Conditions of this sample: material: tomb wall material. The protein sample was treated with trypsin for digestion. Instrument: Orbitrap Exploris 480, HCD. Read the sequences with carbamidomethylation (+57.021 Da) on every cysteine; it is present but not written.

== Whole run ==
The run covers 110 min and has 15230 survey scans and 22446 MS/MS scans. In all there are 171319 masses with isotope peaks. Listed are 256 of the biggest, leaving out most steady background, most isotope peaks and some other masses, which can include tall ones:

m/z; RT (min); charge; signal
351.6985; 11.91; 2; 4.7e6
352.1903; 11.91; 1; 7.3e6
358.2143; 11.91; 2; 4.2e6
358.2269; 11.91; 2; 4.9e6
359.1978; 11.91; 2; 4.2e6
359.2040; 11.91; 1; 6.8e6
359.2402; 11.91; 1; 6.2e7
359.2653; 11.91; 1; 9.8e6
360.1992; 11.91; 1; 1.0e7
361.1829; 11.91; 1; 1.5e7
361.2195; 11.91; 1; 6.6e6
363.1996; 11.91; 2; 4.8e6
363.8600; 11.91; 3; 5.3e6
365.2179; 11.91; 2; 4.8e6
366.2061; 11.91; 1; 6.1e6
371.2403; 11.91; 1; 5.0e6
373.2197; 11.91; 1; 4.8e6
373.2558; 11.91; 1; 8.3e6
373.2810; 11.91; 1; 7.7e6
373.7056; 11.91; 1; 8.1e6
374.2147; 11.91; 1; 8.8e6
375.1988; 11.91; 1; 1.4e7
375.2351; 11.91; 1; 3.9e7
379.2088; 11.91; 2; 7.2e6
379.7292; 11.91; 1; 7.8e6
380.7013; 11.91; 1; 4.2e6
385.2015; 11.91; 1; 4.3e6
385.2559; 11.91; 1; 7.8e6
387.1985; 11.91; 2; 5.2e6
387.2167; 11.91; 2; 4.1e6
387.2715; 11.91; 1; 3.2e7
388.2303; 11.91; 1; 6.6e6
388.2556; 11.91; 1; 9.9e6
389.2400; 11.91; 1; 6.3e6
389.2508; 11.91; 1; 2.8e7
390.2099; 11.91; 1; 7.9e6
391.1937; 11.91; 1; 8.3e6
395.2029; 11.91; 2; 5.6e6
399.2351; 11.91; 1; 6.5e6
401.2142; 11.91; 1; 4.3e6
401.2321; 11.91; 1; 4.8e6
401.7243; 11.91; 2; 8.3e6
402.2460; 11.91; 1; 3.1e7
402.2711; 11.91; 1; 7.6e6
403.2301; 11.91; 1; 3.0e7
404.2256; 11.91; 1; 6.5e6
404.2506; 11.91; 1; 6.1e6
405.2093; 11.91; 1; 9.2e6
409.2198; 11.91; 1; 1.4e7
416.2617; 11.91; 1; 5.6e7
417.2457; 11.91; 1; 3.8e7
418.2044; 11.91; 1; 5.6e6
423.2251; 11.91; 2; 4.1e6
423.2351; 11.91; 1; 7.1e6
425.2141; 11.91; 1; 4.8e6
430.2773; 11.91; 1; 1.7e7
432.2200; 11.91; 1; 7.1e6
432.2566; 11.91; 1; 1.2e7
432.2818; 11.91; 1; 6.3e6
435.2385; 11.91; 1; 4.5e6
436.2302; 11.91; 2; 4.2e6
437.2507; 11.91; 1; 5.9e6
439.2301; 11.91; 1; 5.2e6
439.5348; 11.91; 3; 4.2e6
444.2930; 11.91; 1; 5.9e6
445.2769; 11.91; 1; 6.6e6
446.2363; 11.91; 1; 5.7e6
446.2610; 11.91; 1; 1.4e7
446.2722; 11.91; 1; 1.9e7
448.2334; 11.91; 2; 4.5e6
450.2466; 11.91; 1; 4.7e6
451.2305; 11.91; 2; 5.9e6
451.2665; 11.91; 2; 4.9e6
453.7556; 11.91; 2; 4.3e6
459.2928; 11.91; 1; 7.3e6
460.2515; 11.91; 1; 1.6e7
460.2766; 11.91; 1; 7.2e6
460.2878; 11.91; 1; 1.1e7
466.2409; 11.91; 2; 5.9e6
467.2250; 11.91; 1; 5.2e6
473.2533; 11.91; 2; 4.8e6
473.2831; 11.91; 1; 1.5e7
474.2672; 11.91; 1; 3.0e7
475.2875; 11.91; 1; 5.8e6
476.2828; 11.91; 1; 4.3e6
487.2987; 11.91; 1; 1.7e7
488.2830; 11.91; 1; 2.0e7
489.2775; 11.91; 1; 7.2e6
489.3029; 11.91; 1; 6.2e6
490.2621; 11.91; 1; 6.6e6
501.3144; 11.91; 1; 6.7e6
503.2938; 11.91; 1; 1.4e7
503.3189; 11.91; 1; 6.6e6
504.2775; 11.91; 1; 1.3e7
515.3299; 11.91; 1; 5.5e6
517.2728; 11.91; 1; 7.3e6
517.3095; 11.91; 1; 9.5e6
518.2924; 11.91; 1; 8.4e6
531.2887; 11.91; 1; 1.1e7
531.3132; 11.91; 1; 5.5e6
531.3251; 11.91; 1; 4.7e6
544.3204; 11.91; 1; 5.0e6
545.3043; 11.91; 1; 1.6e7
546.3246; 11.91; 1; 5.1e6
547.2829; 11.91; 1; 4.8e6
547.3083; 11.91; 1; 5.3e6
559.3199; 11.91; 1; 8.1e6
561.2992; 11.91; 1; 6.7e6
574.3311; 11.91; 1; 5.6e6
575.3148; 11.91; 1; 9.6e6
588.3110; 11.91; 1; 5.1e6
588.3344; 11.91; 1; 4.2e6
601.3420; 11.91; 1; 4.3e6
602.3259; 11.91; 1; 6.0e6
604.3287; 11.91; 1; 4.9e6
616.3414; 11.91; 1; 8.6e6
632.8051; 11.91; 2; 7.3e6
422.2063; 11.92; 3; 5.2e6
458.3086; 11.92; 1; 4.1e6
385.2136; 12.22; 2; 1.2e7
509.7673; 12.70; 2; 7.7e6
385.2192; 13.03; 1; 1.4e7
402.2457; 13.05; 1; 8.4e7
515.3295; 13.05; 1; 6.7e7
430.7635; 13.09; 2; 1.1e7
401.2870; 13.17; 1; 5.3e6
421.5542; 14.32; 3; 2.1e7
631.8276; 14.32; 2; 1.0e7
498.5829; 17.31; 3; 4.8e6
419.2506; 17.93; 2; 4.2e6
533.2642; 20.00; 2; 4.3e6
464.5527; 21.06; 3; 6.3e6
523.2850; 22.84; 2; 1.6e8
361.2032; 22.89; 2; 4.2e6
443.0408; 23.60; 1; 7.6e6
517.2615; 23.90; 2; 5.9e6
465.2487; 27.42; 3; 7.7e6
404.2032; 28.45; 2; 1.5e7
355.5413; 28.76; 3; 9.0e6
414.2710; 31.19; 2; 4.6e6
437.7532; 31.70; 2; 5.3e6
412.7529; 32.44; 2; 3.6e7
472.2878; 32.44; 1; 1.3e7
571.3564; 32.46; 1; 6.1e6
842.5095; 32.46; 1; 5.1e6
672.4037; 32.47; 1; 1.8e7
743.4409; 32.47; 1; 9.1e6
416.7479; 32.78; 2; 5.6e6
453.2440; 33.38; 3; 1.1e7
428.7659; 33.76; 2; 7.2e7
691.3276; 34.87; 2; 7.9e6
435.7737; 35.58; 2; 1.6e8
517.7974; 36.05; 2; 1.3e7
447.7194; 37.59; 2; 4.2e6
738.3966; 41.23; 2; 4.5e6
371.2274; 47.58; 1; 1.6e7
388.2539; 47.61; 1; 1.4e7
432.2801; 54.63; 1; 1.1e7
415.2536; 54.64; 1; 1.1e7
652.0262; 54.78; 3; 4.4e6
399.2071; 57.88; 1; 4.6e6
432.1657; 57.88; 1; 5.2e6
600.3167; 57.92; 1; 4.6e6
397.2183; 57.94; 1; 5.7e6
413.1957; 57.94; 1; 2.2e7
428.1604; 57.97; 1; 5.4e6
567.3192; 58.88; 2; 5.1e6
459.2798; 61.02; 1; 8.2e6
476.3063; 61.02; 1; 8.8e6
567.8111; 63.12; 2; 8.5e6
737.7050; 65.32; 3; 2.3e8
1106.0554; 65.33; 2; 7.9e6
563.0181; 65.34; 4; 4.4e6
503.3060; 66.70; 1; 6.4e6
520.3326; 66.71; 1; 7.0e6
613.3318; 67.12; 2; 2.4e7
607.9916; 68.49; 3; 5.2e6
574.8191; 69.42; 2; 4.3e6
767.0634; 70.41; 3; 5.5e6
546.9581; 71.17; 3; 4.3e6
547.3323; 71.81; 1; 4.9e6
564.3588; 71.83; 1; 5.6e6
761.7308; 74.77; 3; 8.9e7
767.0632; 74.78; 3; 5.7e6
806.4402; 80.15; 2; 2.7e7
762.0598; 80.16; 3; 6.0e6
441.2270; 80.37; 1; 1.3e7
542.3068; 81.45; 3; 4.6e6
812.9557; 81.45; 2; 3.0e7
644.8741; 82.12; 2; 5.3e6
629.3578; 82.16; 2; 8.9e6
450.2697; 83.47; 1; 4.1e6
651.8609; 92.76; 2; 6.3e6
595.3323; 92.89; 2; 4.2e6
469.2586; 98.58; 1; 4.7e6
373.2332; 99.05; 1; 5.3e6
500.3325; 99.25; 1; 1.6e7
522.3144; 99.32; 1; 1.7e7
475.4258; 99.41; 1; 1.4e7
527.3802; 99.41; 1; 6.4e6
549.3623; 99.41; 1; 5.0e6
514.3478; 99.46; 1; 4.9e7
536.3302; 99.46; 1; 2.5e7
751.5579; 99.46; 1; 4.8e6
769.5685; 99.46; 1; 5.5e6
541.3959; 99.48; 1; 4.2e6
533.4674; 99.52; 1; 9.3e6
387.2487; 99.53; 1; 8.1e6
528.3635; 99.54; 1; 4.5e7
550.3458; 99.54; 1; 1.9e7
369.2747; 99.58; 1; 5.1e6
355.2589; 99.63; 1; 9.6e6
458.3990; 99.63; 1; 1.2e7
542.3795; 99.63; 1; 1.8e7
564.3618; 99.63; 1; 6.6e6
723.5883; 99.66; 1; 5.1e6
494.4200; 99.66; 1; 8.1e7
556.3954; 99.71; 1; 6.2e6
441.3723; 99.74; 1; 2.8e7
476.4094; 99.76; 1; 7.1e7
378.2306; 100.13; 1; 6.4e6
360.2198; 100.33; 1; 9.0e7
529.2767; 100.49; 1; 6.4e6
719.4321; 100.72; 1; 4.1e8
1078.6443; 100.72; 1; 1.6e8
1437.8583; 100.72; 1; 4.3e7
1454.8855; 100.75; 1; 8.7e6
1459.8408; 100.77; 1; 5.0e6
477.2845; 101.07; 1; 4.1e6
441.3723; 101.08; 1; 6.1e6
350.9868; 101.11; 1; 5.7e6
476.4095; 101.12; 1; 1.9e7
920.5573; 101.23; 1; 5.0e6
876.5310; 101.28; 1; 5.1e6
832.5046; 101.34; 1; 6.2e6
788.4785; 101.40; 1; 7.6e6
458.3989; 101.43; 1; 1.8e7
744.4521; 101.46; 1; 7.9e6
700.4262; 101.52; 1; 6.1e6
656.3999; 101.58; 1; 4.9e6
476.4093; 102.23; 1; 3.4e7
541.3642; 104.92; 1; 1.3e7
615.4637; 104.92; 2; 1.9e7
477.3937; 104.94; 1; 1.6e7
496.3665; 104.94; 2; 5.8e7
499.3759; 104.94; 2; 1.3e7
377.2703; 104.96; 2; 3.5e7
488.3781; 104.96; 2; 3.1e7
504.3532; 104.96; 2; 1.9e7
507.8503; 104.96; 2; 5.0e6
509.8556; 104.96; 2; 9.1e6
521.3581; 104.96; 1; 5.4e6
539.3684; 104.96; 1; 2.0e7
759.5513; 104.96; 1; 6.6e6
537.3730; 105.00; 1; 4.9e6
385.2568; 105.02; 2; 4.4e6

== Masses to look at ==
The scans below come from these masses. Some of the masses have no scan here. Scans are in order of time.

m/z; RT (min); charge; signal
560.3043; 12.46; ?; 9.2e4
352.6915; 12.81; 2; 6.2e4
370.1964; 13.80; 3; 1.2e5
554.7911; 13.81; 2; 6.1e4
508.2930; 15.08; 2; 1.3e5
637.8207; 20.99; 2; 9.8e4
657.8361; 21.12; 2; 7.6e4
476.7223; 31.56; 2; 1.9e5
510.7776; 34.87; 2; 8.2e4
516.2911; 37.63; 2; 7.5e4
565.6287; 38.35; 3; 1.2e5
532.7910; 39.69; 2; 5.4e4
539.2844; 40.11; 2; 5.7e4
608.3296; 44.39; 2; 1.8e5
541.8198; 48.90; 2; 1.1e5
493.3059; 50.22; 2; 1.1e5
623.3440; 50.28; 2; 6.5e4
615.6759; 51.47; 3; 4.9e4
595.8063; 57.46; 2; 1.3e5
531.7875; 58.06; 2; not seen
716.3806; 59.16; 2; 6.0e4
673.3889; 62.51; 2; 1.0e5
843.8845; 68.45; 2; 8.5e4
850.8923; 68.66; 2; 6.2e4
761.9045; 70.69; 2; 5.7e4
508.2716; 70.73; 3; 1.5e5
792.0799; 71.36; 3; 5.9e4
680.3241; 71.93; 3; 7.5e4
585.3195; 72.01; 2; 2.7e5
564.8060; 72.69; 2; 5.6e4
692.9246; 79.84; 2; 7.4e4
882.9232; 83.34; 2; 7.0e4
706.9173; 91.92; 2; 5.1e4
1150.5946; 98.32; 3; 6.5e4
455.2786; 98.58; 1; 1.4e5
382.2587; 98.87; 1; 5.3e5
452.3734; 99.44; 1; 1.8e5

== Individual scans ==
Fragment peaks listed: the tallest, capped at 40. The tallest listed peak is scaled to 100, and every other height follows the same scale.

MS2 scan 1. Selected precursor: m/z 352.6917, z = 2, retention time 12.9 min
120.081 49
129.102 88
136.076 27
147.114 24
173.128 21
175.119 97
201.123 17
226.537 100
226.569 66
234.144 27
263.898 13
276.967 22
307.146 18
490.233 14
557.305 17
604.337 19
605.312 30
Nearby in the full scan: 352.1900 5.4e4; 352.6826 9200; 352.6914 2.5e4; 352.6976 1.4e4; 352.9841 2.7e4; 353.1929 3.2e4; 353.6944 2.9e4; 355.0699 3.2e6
ID: KGGMPSK, doubtful, 35%
Explained peaks: y1+ 147.114; y2+ 234.144; y1-H2O+ 129.102

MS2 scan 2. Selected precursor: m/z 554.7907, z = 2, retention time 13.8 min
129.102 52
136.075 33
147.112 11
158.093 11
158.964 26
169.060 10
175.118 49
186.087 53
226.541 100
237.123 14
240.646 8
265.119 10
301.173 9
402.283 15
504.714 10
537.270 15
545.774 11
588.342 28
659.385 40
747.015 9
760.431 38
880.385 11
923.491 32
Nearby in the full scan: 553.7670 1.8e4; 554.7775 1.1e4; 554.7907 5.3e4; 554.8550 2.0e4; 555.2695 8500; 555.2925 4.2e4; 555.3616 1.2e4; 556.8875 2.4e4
ID: ANYTAADVKR, confident, 99%
Explained peaks: y1+ 175.118; y3+ 402.283; y5+ 588.342; y6+ 659.385; y7+ 760.431; y8+ 923.491; b2+ 186.087; b2-NH3+ 169.060; a2+ 158.093; YT-CO internal 237.123; YT internal 265.119; imm(Y) 136.075

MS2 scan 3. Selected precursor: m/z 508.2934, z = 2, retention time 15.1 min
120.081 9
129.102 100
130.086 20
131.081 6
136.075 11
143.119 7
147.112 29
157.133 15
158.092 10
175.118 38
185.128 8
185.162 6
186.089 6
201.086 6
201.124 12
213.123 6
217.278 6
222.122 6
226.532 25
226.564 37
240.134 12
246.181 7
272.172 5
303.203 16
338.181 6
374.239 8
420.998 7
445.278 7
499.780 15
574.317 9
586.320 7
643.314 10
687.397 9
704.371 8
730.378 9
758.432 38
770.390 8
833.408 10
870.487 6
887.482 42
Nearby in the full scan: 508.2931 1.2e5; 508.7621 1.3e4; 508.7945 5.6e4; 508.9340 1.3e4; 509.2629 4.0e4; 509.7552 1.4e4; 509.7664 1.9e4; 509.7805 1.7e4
ID: KEALEAAGVK, confident, 99%
Explained peaks: y1+ 147.112; y2+ 246.181; y3+ 303.203; y4+ 374.239; y5+ 445.278; y6+ 574.317; y7+ 687.397; y8+ 758.432; y9+ 887.482; b8+ 770.390; y1-H2O+ 129.102; y1-NH3+ 130.086; b2-H2O+ 240.134; precursor-NH3++ 499.780

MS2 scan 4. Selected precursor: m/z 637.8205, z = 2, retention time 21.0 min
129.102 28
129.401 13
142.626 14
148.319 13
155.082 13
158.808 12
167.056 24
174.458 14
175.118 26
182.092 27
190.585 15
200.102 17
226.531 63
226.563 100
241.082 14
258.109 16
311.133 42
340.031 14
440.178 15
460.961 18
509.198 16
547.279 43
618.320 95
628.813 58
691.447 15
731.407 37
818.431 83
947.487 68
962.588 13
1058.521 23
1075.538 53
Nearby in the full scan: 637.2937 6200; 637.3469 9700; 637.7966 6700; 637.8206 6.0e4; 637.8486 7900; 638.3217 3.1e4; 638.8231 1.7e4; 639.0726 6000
ID: QAQESIAAEATR, confident, 99%
Explained peaks: y1+ 175.118; y5+ 547.279; y6+ 618.320; y7+ 731.407; y8+ 818.431; y9+ 947.487; y10+ 1075.538; b2+ 200.102; y10-NH3+ 1058.521; b2-H2O+ 182.092; b3-NH3+ 311.133; b4-NH3+ 440.178; precursor-H2O++ 628.813; QE internal 258.109

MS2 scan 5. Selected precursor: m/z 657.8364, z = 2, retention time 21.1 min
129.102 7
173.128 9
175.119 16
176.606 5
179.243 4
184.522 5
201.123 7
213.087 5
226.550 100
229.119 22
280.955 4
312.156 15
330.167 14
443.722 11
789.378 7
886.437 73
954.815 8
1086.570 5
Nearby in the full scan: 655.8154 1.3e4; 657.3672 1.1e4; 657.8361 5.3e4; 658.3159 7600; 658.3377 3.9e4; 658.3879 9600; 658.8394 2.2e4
ID: VETVPEASNAAAR, fairly confident, 90%
Explained peaks: y1+ 175.119; y8+ 789.378; y9+ 886.437; y9++ 443.722; y11+ 1086.570; b2+ 229.119; b3+ 330.167; b3-H2O+ 312.156; a2+ 201.123

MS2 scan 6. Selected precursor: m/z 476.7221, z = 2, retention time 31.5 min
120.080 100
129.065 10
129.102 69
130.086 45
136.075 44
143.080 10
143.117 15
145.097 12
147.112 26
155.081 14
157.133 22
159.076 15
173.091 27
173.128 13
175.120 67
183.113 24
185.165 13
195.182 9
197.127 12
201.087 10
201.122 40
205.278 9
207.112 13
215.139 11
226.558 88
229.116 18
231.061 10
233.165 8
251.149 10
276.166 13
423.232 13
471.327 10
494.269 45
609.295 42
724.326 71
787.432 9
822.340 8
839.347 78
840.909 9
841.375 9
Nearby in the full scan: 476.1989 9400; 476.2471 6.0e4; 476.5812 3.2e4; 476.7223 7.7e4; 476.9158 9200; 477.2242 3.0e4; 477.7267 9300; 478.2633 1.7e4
ID: LDDDAFTR, confident, 99%
Explained peaks: y1+ 175.120; y2+ 276.166; y3+ 423.232; y4+ 494.269; y5+ 609.295; y6+ 724.326; y7+ 839.347; b2+ 229.116; a2+ 201.122; DD internal 231.061; imm(F) 120.080

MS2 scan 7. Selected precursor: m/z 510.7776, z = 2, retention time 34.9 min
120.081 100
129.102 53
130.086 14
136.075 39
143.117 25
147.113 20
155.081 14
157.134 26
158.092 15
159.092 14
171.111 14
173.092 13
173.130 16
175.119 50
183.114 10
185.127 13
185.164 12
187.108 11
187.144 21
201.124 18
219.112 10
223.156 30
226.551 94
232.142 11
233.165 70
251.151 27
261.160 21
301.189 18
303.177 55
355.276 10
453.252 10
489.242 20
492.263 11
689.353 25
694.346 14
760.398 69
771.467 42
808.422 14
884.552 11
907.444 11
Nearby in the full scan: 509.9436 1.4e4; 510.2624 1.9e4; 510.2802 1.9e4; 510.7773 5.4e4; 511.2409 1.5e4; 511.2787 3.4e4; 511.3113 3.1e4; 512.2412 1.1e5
ID: LFATVADQR, confident, 99%
Explained peaks: y1+ 175.119; y2+ 303.177; y4+ 489.242; y6+ 689.353; y7+ 760.398; b2+ 261.160; y1-NH3+ 158.092; a2+ 233.165; imm(F) 120.081

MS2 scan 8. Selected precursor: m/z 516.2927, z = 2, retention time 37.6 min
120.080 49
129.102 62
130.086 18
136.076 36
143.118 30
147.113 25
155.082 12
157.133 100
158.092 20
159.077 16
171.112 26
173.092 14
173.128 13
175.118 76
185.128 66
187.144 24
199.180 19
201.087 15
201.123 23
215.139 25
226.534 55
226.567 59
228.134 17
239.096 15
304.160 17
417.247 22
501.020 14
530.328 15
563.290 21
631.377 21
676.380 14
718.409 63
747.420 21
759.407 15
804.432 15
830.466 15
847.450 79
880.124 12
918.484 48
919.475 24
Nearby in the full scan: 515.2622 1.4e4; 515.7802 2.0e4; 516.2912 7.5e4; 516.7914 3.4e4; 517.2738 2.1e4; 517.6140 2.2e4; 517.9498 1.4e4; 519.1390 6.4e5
ID: LAESTILER, confident, 99%
Explained peaks: y1+ 175.118; y2+ 304.160; y3+ 417.247; y4+ 530.328; y5+ 631.377; y6+ 718.409; y7+ 847.450; y8+ 918.484; b2+ 185.128; y1-NH3+ 158.092; a2+ 157.133; AE-CO internal 173.092; TI-CO internal 187.144; AE internal 201.087; TI internal 215.139

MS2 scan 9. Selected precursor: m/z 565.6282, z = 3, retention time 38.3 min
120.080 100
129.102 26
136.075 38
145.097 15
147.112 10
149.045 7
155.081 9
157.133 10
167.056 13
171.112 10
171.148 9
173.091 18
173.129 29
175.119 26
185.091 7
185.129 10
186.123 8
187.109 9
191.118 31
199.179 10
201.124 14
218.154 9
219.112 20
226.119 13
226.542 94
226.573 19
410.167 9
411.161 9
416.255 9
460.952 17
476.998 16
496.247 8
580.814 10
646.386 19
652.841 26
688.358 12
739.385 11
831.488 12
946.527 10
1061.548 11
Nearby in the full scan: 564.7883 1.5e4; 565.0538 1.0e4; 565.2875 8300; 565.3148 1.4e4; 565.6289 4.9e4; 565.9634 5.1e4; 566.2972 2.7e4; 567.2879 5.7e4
ID: FATAGSVDDGKSTLIGR, confident, 99%
Explained peaks: y1+ 175.119; y6+ 646.386; y8+ 831.488; y8++ 416.255; y9+ 946.527; y10+ 1061.548; y11++ 580.814; y13++ 652.841; y14++ 688.358; b2+ 219.112; a2+ 191.118; imm(F) 120.080

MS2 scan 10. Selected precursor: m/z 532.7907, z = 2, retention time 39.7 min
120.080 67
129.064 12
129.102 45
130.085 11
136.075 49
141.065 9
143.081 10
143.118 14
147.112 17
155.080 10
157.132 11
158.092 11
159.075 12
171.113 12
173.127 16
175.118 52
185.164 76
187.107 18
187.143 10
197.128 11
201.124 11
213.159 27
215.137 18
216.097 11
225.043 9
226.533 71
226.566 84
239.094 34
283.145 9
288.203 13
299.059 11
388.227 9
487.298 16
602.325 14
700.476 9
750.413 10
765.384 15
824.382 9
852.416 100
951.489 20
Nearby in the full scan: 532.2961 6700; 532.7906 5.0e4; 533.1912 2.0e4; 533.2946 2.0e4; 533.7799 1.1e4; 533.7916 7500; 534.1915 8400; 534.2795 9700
ID: IVSYDVVGGR, confident, 99%
Explained peaks: y1+ 175.118; y4+ 388.227; y5+ 487.298; y6+ 602.325; y7+ 765.384; y8+ 852.416; y9+ 951.489; b2+ 213.159; y1-NH3+ 158.092; a2+ 185.164; imm(Y) 136.075

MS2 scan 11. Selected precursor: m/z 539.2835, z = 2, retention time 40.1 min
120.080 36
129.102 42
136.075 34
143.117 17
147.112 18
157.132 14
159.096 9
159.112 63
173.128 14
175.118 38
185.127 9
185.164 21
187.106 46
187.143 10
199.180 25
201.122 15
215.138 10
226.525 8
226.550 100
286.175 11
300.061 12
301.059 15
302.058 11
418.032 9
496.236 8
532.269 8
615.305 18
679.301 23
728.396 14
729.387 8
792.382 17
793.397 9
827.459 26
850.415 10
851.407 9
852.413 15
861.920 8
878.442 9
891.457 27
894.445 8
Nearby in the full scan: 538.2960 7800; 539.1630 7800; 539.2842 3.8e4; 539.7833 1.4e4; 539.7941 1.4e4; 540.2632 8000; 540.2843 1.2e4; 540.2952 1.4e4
ID: SVVIM[Oxidation]DIER, confident, 99%
Explained peaks: y1+ 175.118; y4+ 532.269; y5+ 679.301; y6+ 792.382; y7+ 891.457; b2+ 187.106; b3+ 286.175; y5-CH4SO+ 615.305; y7-CH4SO+ 827.459; a2+ 159.112

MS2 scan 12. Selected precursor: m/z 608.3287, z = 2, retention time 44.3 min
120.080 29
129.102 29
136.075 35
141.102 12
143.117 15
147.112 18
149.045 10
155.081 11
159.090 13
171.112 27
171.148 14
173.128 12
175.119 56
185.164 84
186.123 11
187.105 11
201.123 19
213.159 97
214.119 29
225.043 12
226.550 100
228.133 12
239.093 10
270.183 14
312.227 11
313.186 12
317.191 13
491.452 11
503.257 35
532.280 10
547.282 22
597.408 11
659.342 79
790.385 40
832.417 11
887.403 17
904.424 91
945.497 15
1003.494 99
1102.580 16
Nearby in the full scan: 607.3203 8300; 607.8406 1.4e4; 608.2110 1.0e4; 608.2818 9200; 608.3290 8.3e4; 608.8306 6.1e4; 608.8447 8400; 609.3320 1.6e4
ID: IVVNMGVGEAAR, confident, 99%
Explained peaks: y1+ 175.119; y3+ 317.191; y5+ 503.257; y7+ 659.342; y8+ 790.385; y9+ 904.424; y10+ 1003.494; b2+ 213.159; b3+ 312.227; y9-NH3+ 887.403; a2+ 185.164; VN-CO internal 186.123; VN internal 214.119; VVN internal 313.186

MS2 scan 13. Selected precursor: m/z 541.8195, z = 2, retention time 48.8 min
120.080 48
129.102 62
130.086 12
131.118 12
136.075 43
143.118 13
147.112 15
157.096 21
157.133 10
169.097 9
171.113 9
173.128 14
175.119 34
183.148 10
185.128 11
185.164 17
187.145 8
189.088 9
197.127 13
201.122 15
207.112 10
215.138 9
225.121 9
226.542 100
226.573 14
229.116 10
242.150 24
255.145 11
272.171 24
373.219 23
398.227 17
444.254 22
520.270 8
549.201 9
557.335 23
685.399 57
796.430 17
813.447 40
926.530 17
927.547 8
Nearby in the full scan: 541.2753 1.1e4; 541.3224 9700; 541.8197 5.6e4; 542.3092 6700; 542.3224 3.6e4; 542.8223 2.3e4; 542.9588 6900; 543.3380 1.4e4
ID: no peptide assigned

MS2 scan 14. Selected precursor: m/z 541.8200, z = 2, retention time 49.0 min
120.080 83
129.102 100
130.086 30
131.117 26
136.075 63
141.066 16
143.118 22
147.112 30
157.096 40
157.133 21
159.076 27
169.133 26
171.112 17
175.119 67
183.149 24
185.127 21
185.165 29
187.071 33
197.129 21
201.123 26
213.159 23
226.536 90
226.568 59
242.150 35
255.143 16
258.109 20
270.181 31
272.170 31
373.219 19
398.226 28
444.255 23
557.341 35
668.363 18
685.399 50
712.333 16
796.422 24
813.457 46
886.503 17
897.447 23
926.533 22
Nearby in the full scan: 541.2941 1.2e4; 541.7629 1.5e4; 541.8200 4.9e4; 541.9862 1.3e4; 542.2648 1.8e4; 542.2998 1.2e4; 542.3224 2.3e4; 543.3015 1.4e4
ID: no peptide assigned

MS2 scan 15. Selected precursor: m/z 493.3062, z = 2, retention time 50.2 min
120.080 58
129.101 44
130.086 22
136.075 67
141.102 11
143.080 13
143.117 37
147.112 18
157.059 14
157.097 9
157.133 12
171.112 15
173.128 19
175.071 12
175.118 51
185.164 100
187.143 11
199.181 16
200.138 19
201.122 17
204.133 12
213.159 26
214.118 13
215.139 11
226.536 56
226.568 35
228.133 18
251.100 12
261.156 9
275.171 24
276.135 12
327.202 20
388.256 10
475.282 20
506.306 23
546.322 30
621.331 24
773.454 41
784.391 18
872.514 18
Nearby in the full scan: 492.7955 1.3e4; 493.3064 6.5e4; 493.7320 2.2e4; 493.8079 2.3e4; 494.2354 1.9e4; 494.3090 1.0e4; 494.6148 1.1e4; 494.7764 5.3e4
ID: IVNIASIAGK, confident, 99%
Explained peaks: y1+ 147.112; y2+ 204.133; y3+ 275.171; y4+ 388.256; y5+ 475.282; y6+ 546.322; y8+ 773.454; y9+ 872.514; b2+ 213.159; b3+ 327.202; y1-H2O+ 129.101; y1-NH3+ 130.086; a2+ 185.164

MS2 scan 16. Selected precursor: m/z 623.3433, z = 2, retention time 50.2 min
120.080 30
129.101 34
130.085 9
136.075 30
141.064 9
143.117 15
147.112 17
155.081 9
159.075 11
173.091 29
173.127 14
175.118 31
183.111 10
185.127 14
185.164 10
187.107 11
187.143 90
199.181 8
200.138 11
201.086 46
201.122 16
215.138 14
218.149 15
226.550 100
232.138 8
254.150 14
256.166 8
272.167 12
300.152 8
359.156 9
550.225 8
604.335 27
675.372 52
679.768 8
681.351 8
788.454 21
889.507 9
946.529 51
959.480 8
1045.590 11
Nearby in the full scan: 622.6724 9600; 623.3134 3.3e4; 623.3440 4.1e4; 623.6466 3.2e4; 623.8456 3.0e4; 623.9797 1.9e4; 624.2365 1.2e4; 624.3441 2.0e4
ID: AEVGTLATSLAGR, confident, 99%
Explained peaks: y1+ 175.118; y2+ 232.138; y6+ 604.335; y7+ 675.372; y8+ 788.454; y9+ 889.507; y10+ 946.529; y11+ 1045.590; b2+ 201.086; b3+ 300.152; a2+ 173.091

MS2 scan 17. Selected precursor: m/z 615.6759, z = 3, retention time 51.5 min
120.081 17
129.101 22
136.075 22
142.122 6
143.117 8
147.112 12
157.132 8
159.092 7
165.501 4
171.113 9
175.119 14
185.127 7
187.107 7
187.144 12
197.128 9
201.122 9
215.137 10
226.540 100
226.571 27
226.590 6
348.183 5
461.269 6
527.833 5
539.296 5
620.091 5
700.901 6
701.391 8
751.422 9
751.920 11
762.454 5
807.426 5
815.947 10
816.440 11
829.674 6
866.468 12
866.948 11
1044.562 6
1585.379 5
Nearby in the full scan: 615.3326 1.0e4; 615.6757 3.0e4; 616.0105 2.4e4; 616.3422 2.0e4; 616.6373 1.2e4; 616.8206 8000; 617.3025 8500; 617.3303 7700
ID: LTETPERPYVVVLGGSK, fairly confident, 90%
Explained peaks: y1+ 147.112; y4+ 348.183; y5+ 461.269; y13++ 700.901; y14++ 751.422; y15++ 815.947; y16++ 866.468; b2+ 215.137; y1-H2O+ 129.101; y15-NH3++ 807.426; b2-H2O+ 197.128; a2+ 187.144; imm(Y) 136.075; y14++ isotope 751.920

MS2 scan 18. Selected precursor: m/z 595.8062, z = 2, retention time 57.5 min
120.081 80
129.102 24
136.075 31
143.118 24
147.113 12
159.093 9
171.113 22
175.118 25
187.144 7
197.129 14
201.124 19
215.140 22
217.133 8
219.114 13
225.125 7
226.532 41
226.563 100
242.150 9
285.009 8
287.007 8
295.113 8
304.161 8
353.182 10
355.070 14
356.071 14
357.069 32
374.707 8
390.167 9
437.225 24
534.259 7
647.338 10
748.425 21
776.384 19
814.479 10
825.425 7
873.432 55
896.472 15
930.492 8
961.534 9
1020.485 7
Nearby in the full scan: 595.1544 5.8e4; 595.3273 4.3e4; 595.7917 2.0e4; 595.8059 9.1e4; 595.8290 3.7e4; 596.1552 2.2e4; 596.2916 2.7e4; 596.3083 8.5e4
ID: AVFPELTEER, confident, 99%
Explained peaks: y1+ 175.118; y2+ 304.161; y4+ 534.259; y5+ 647.338; y6+ 776.384; y7+ 873.432; y7++ 437.225; y8+ 1020.485; b2+ 171.113; a2+ 143.118; imm(F) 120.081

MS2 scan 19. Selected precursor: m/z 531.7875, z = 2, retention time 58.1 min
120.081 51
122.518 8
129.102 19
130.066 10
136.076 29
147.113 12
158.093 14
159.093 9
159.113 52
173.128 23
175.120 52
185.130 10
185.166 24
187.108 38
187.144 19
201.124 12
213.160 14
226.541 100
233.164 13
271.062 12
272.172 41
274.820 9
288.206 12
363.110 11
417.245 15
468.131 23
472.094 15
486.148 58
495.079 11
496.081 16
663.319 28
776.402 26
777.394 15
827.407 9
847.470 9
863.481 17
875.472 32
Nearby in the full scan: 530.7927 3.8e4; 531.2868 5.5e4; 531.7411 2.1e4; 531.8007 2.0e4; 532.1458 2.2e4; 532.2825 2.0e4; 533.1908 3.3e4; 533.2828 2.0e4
ID: SVVIMDIER isolated at M+1, confident, 99%
Explained peaks: y1+ 175.120; y3+ 417.245; y5+ 663.319; y6+ 776.402; y7+ 875.472; b2+ 187.108; y1-NH3+ 158.093; a2+ 159.113

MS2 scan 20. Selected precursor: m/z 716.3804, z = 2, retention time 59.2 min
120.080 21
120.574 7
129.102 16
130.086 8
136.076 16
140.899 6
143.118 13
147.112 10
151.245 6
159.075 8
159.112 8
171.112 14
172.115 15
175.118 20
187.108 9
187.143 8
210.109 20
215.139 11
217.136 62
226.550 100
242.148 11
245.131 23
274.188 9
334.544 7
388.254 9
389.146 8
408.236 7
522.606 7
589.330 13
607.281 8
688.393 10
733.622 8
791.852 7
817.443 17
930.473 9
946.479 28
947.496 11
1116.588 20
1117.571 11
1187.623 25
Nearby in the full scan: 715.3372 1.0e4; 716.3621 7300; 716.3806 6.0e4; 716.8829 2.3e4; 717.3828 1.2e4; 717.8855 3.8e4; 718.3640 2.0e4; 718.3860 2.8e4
ID: MLAGLEEVNSGAIK, confident, 99%
Explained peaks: y1+ 147.112; y4+ 388.254; y6+ 589.330; y7+ 688.393; y8+ 817.443; y9+ 946.479; y11+ 1116.588; y12+ 1187.623; b2+ 245.131; y1-H2O+ 129.102; y1-NH3+ 130.086; a2+ 217.136; LAG internal 242.148

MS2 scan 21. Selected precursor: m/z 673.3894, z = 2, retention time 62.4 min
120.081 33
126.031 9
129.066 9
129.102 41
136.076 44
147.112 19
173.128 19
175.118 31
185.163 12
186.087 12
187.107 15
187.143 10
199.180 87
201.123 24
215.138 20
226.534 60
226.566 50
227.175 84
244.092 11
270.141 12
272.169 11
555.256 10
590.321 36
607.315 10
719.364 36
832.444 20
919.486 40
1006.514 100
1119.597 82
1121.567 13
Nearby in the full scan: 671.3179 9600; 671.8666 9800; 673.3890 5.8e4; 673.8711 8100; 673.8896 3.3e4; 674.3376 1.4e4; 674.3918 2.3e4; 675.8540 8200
ID: ILLSSLEGSAVTR, confident, 99%
Explained peaks: y1+ 175.118; y6+ 590.321; y7+ 719.364; y8+ 832.444; y9+ 919.486; y10+ 1006.514; y11+ 1119.597; b2+ 227.175; a2+ 199.180; LS-CO internal 173.128; LS internal 201.123

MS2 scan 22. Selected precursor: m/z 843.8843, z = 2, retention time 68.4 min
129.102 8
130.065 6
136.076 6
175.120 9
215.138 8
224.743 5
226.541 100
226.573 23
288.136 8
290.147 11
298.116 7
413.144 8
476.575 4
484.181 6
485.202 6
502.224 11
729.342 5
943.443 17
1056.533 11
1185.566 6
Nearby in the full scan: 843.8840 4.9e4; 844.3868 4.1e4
ID: EWDAEIVDQVPDDR, confident, 99%
Explained peaks: y1+ 175.120; y2+ 290.147; y4+ 502.224; y6+ 729.342; y8+ 943.443; y9+ 1056.533; y10+ 1185.566; y4-NH3+ 485.202; b2-H2O+ 298.116; b3-H2O+ 413.144; b4-H2O+ 484.181; a2+ 288.136

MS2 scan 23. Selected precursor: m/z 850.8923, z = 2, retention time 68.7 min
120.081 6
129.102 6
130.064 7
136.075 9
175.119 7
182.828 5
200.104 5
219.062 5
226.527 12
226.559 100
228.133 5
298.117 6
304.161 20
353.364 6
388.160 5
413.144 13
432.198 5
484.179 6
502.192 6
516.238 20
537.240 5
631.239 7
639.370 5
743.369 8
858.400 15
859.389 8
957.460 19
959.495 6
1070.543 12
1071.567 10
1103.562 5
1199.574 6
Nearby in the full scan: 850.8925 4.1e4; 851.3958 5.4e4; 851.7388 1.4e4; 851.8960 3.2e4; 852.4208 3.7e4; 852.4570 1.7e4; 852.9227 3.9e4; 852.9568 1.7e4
ID: no confident match

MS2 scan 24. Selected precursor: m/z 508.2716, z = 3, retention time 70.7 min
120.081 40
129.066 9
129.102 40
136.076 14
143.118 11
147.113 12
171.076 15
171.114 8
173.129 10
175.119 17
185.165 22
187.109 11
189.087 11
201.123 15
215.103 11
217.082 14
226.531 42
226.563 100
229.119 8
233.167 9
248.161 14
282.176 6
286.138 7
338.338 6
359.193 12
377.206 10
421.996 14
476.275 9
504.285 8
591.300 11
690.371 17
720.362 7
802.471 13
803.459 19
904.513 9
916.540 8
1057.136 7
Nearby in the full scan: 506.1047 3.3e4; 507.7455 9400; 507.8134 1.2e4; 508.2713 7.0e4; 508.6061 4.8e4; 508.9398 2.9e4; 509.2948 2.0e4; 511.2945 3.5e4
ID: TDFDKLIVDVETK, confident, 98%
Explained peaks: y1+ 147.113; y2+ 248.161; y3+ 377.206; y4+ 476.275; y5+ 591.300; y6+ 690.371; y7+ 803.459; y8+ 916.540; b2+ 217.082; b6+ 720.362; y1-H2O+ 129.102; y3-H2O+ 359.193; a2+ 189.087; FDKL internal 504.285; imm(F) 120.081

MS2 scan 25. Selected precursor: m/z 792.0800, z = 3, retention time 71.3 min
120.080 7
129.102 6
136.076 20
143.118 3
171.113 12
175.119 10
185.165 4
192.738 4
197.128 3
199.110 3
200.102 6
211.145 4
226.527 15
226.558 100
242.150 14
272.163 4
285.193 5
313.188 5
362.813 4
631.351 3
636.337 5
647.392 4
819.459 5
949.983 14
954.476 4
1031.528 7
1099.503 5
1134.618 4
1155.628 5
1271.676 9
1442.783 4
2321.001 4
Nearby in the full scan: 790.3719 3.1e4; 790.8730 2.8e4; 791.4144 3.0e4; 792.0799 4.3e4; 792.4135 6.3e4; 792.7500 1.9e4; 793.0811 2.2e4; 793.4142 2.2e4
ID: IGAAYPTCVGIHSDITAPYLVR, fairly confident, 90%
Explained peaks: y1+ 175.119; y5+ 647.392; y10+ 1134.618; y11+ 1271.676; y11++ 636.337; y18++ 1031.528; b2+ 171.113; b3+ 242.150; b4+ 313.188; a2+ 143.118; a4+ 285.193; GAA internal 200.102; imm(Y) 136.076

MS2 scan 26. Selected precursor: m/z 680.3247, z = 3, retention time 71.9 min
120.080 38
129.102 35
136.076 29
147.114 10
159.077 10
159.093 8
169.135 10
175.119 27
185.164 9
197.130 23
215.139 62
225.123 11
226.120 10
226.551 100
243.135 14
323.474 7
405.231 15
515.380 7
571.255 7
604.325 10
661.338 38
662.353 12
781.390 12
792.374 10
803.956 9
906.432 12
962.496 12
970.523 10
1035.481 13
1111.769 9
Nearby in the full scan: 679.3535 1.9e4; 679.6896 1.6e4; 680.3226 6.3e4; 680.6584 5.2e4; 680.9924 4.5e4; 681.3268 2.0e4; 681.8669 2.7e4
ID: EIELEDKFENMGAQMVR, confident, 99%
Explained peaks: y1+ 175.119; y3+ 405.231; y5+ 604.325; y6+ 661.338; y7+ 792.374; y8+ 906.432; y9+ 1035.481; b2+ 243.135; b2-H2O+ 225.123; a2+ 215.139; imm(F) 120.080

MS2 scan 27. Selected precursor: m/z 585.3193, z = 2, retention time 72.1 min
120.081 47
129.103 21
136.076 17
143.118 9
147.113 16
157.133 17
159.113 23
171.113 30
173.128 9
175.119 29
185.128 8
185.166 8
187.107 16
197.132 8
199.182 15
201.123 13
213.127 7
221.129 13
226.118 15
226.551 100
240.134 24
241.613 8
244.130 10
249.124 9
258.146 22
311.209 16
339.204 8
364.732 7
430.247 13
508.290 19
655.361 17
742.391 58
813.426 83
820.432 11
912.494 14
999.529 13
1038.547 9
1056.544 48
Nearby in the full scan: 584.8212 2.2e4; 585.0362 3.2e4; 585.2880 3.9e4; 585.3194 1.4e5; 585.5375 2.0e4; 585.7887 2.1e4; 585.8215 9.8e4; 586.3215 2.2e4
ID: IGSVASFFVSR, confident, 99%
Explained peaks: y1+ 175.119; y4+ 508.290; y5+ 655.361; y6+ 742.391; y7+ 813.426; y8+ 912.494; y9+ 999.529; y10+ 1056.544; b2+ 171.113; b3+ 258.146; y10-H2O+ 1038.547; b3-H2O+ 240.134; b4-H2O+ 339.204; a2+ 143.118; SV-CO internal 159.113; SV internal 187.107; GSV-H2O internal 226.118; GSV internal 244.130; imm(F) 120.081

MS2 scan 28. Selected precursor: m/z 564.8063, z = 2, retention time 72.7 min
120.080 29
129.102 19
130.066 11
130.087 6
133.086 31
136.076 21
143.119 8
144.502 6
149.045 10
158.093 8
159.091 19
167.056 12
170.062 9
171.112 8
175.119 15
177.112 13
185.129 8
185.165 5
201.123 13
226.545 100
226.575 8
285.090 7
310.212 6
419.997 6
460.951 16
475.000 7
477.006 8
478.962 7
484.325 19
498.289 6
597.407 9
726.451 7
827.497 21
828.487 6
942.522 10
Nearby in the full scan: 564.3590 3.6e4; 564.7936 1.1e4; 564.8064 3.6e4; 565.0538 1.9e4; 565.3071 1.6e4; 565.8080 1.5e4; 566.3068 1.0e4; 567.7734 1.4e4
ID: WDTEIPVLR, confident, 99%
Explained peaks: y1+ 175.119; y4+ 484.325; y5+ 597.407; y6+ 726.451; y7+ 827.497; y8+ 942.522; y1-NH3+ 158.093; IPV internal 310.212; imm(W) 159.091

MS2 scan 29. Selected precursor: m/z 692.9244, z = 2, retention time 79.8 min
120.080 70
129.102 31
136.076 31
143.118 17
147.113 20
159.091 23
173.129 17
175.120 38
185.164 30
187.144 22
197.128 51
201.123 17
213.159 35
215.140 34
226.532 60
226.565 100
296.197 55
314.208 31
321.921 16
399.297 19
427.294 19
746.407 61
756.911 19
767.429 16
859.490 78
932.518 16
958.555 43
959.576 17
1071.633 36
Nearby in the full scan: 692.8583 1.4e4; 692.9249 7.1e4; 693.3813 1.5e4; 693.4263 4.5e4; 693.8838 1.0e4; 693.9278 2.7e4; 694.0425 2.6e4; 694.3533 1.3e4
ID: LTVLVLGTNDLVK, confident, 99%
Explained peaks: y1+ 147.113; y7+ 746.407; y8+ 859.490; y9+ 958.555; y10+ 1071.633; b2+ 215.140; b3+ 314.208; b4+ 427.294; y1-H2O+ 129.102; b2-H2O+ 197.128; b3-H2O+ 296.197; a2+ 187.144; a4+ 399.297; TV-CO internal 173.129; VL-CO internal 185.164; TV internal 201.123; VL internal 213.159

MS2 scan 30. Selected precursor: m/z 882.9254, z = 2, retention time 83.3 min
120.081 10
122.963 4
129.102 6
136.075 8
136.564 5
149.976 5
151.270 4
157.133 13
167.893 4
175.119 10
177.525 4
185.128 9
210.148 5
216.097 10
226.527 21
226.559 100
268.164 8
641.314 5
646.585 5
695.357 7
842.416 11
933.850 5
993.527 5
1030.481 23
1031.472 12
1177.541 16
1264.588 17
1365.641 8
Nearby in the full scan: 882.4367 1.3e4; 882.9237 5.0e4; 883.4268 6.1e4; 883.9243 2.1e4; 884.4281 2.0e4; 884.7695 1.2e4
ID: ALTNTSFGMFASGFGTR, confident, 99%
Explained peaks: y1+ 175.119; y7+ 695.357; y8+ 842.416; y10+ 1030.481; y11+ 1177.541; y12+ 1264.588; y13+ 1365.641; b2+ 185.128; b3-H2O+ 268.164; a2+ 157.133; ASG internal 216.097; imm(F) 120.081

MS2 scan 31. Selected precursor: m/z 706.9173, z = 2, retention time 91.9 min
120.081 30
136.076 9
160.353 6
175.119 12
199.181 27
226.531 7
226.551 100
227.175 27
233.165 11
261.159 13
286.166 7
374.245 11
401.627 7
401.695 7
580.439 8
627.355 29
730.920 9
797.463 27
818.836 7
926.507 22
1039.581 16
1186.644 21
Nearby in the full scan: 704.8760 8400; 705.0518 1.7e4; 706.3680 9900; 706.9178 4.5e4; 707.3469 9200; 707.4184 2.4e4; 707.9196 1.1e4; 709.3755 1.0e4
ID: ILFLEGLPNLQR, confident, 99%
Explained peaks: y1+ 175.119; y5+ 627.355; y7+ 797.463; y8+ 926.507; y9+ 1039.581; y10+ 1186.644; b2+ 227.175; b3+ 374.245; a2+ 199.181; LF-CO internal 233.165; LF internal 261.159; imm(F) 120.081

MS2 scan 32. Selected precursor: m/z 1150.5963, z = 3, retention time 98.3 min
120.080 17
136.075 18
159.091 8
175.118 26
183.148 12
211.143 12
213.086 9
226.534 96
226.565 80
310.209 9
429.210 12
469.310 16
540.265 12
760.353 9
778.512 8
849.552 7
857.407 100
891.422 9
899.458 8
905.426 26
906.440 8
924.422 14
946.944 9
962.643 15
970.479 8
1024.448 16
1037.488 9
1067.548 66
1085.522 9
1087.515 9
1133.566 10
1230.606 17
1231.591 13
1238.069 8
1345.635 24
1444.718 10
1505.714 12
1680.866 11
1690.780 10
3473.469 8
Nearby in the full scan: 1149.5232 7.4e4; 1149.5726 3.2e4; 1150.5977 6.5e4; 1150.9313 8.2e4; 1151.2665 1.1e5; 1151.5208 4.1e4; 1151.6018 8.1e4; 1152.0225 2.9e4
ID: KLNIPVIAILDTNCDPDLVDYPIPGNDDAIR, fairly confident, 90%
Explained peaks: y1+ 175.118; y7+ 760.353; y8+ 857.407; y8++ 429.210; y9+ 970.479; y10+ 1067.548; y11+ 1230.606; y12+ 1345.635; y13+ 1444.718; b4+ 469.310; b7+ 778.512; b8+ 849.552; b9+ 962.643; b15+ 1680.866; IP-CO internal 183.148; IP internal 211.143; DP internal 213.086; IPV internal 310.209; PDLVD internal 540.265; imm(Y) 136.075

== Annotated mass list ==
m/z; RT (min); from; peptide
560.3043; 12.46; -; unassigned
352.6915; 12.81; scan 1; KGGMPSK (only a guess)
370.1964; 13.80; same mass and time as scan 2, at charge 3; ANYTAADVKR
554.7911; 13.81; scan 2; ANYTAADVKR
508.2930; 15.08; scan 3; KEALEAAGVK
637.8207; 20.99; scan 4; QAQESIAAEATR
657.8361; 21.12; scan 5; VETVPEASNAAAR
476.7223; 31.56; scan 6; LDDDAFTR
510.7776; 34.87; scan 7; LFATVADQR
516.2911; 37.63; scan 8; LAESTILER
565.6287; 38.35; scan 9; FATAGSVDDGKSTLIGR
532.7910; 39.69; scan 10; IVSYDVVGGR
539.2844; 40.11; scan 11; SVVIM[Oxidation]DIER
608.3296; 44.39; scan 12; IVVNMGVGEAAR
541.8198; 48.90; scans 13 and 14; unassigned
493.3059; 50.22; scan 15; IVNIASIAGK
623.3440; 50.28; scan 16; AEVGTLATSLAGR
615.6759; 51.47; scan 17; LTETPERPYVVVLGGSK
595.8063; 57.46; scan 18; AVFPELTEER
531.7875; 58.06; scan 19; SVVIMDIER isolated at M+1
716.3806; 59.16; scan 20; MLAGLEEVNSGAIK
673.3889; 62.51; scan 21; ILLSSLEGSAVTR
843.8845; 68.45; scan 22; EWDAEIVDQVPDDR
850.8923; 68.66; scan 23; unassigned
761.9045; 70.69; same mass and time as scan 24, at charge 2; TDFDKLIVDVETK
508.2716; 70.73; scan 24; TDFDKLIVDVETK
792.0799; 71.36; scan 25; IGAAYPTCVGIHSDITAPYLVR
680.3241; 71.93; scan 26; EIELEDKFENMGAQMVR
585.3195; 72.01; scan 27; IGSVASFFVSR
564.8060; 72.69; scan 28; WDTEIPVLR
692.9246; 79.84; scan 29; LTVLVLGTNDLVK
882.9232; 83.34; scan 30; ALTNTSFGMFASGFGTR
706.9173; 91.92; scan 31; ILFLEGLPNLQR
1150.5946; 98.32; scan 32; KLNIPVIAILDTNCDPDLVDYPIPGNDDAIR
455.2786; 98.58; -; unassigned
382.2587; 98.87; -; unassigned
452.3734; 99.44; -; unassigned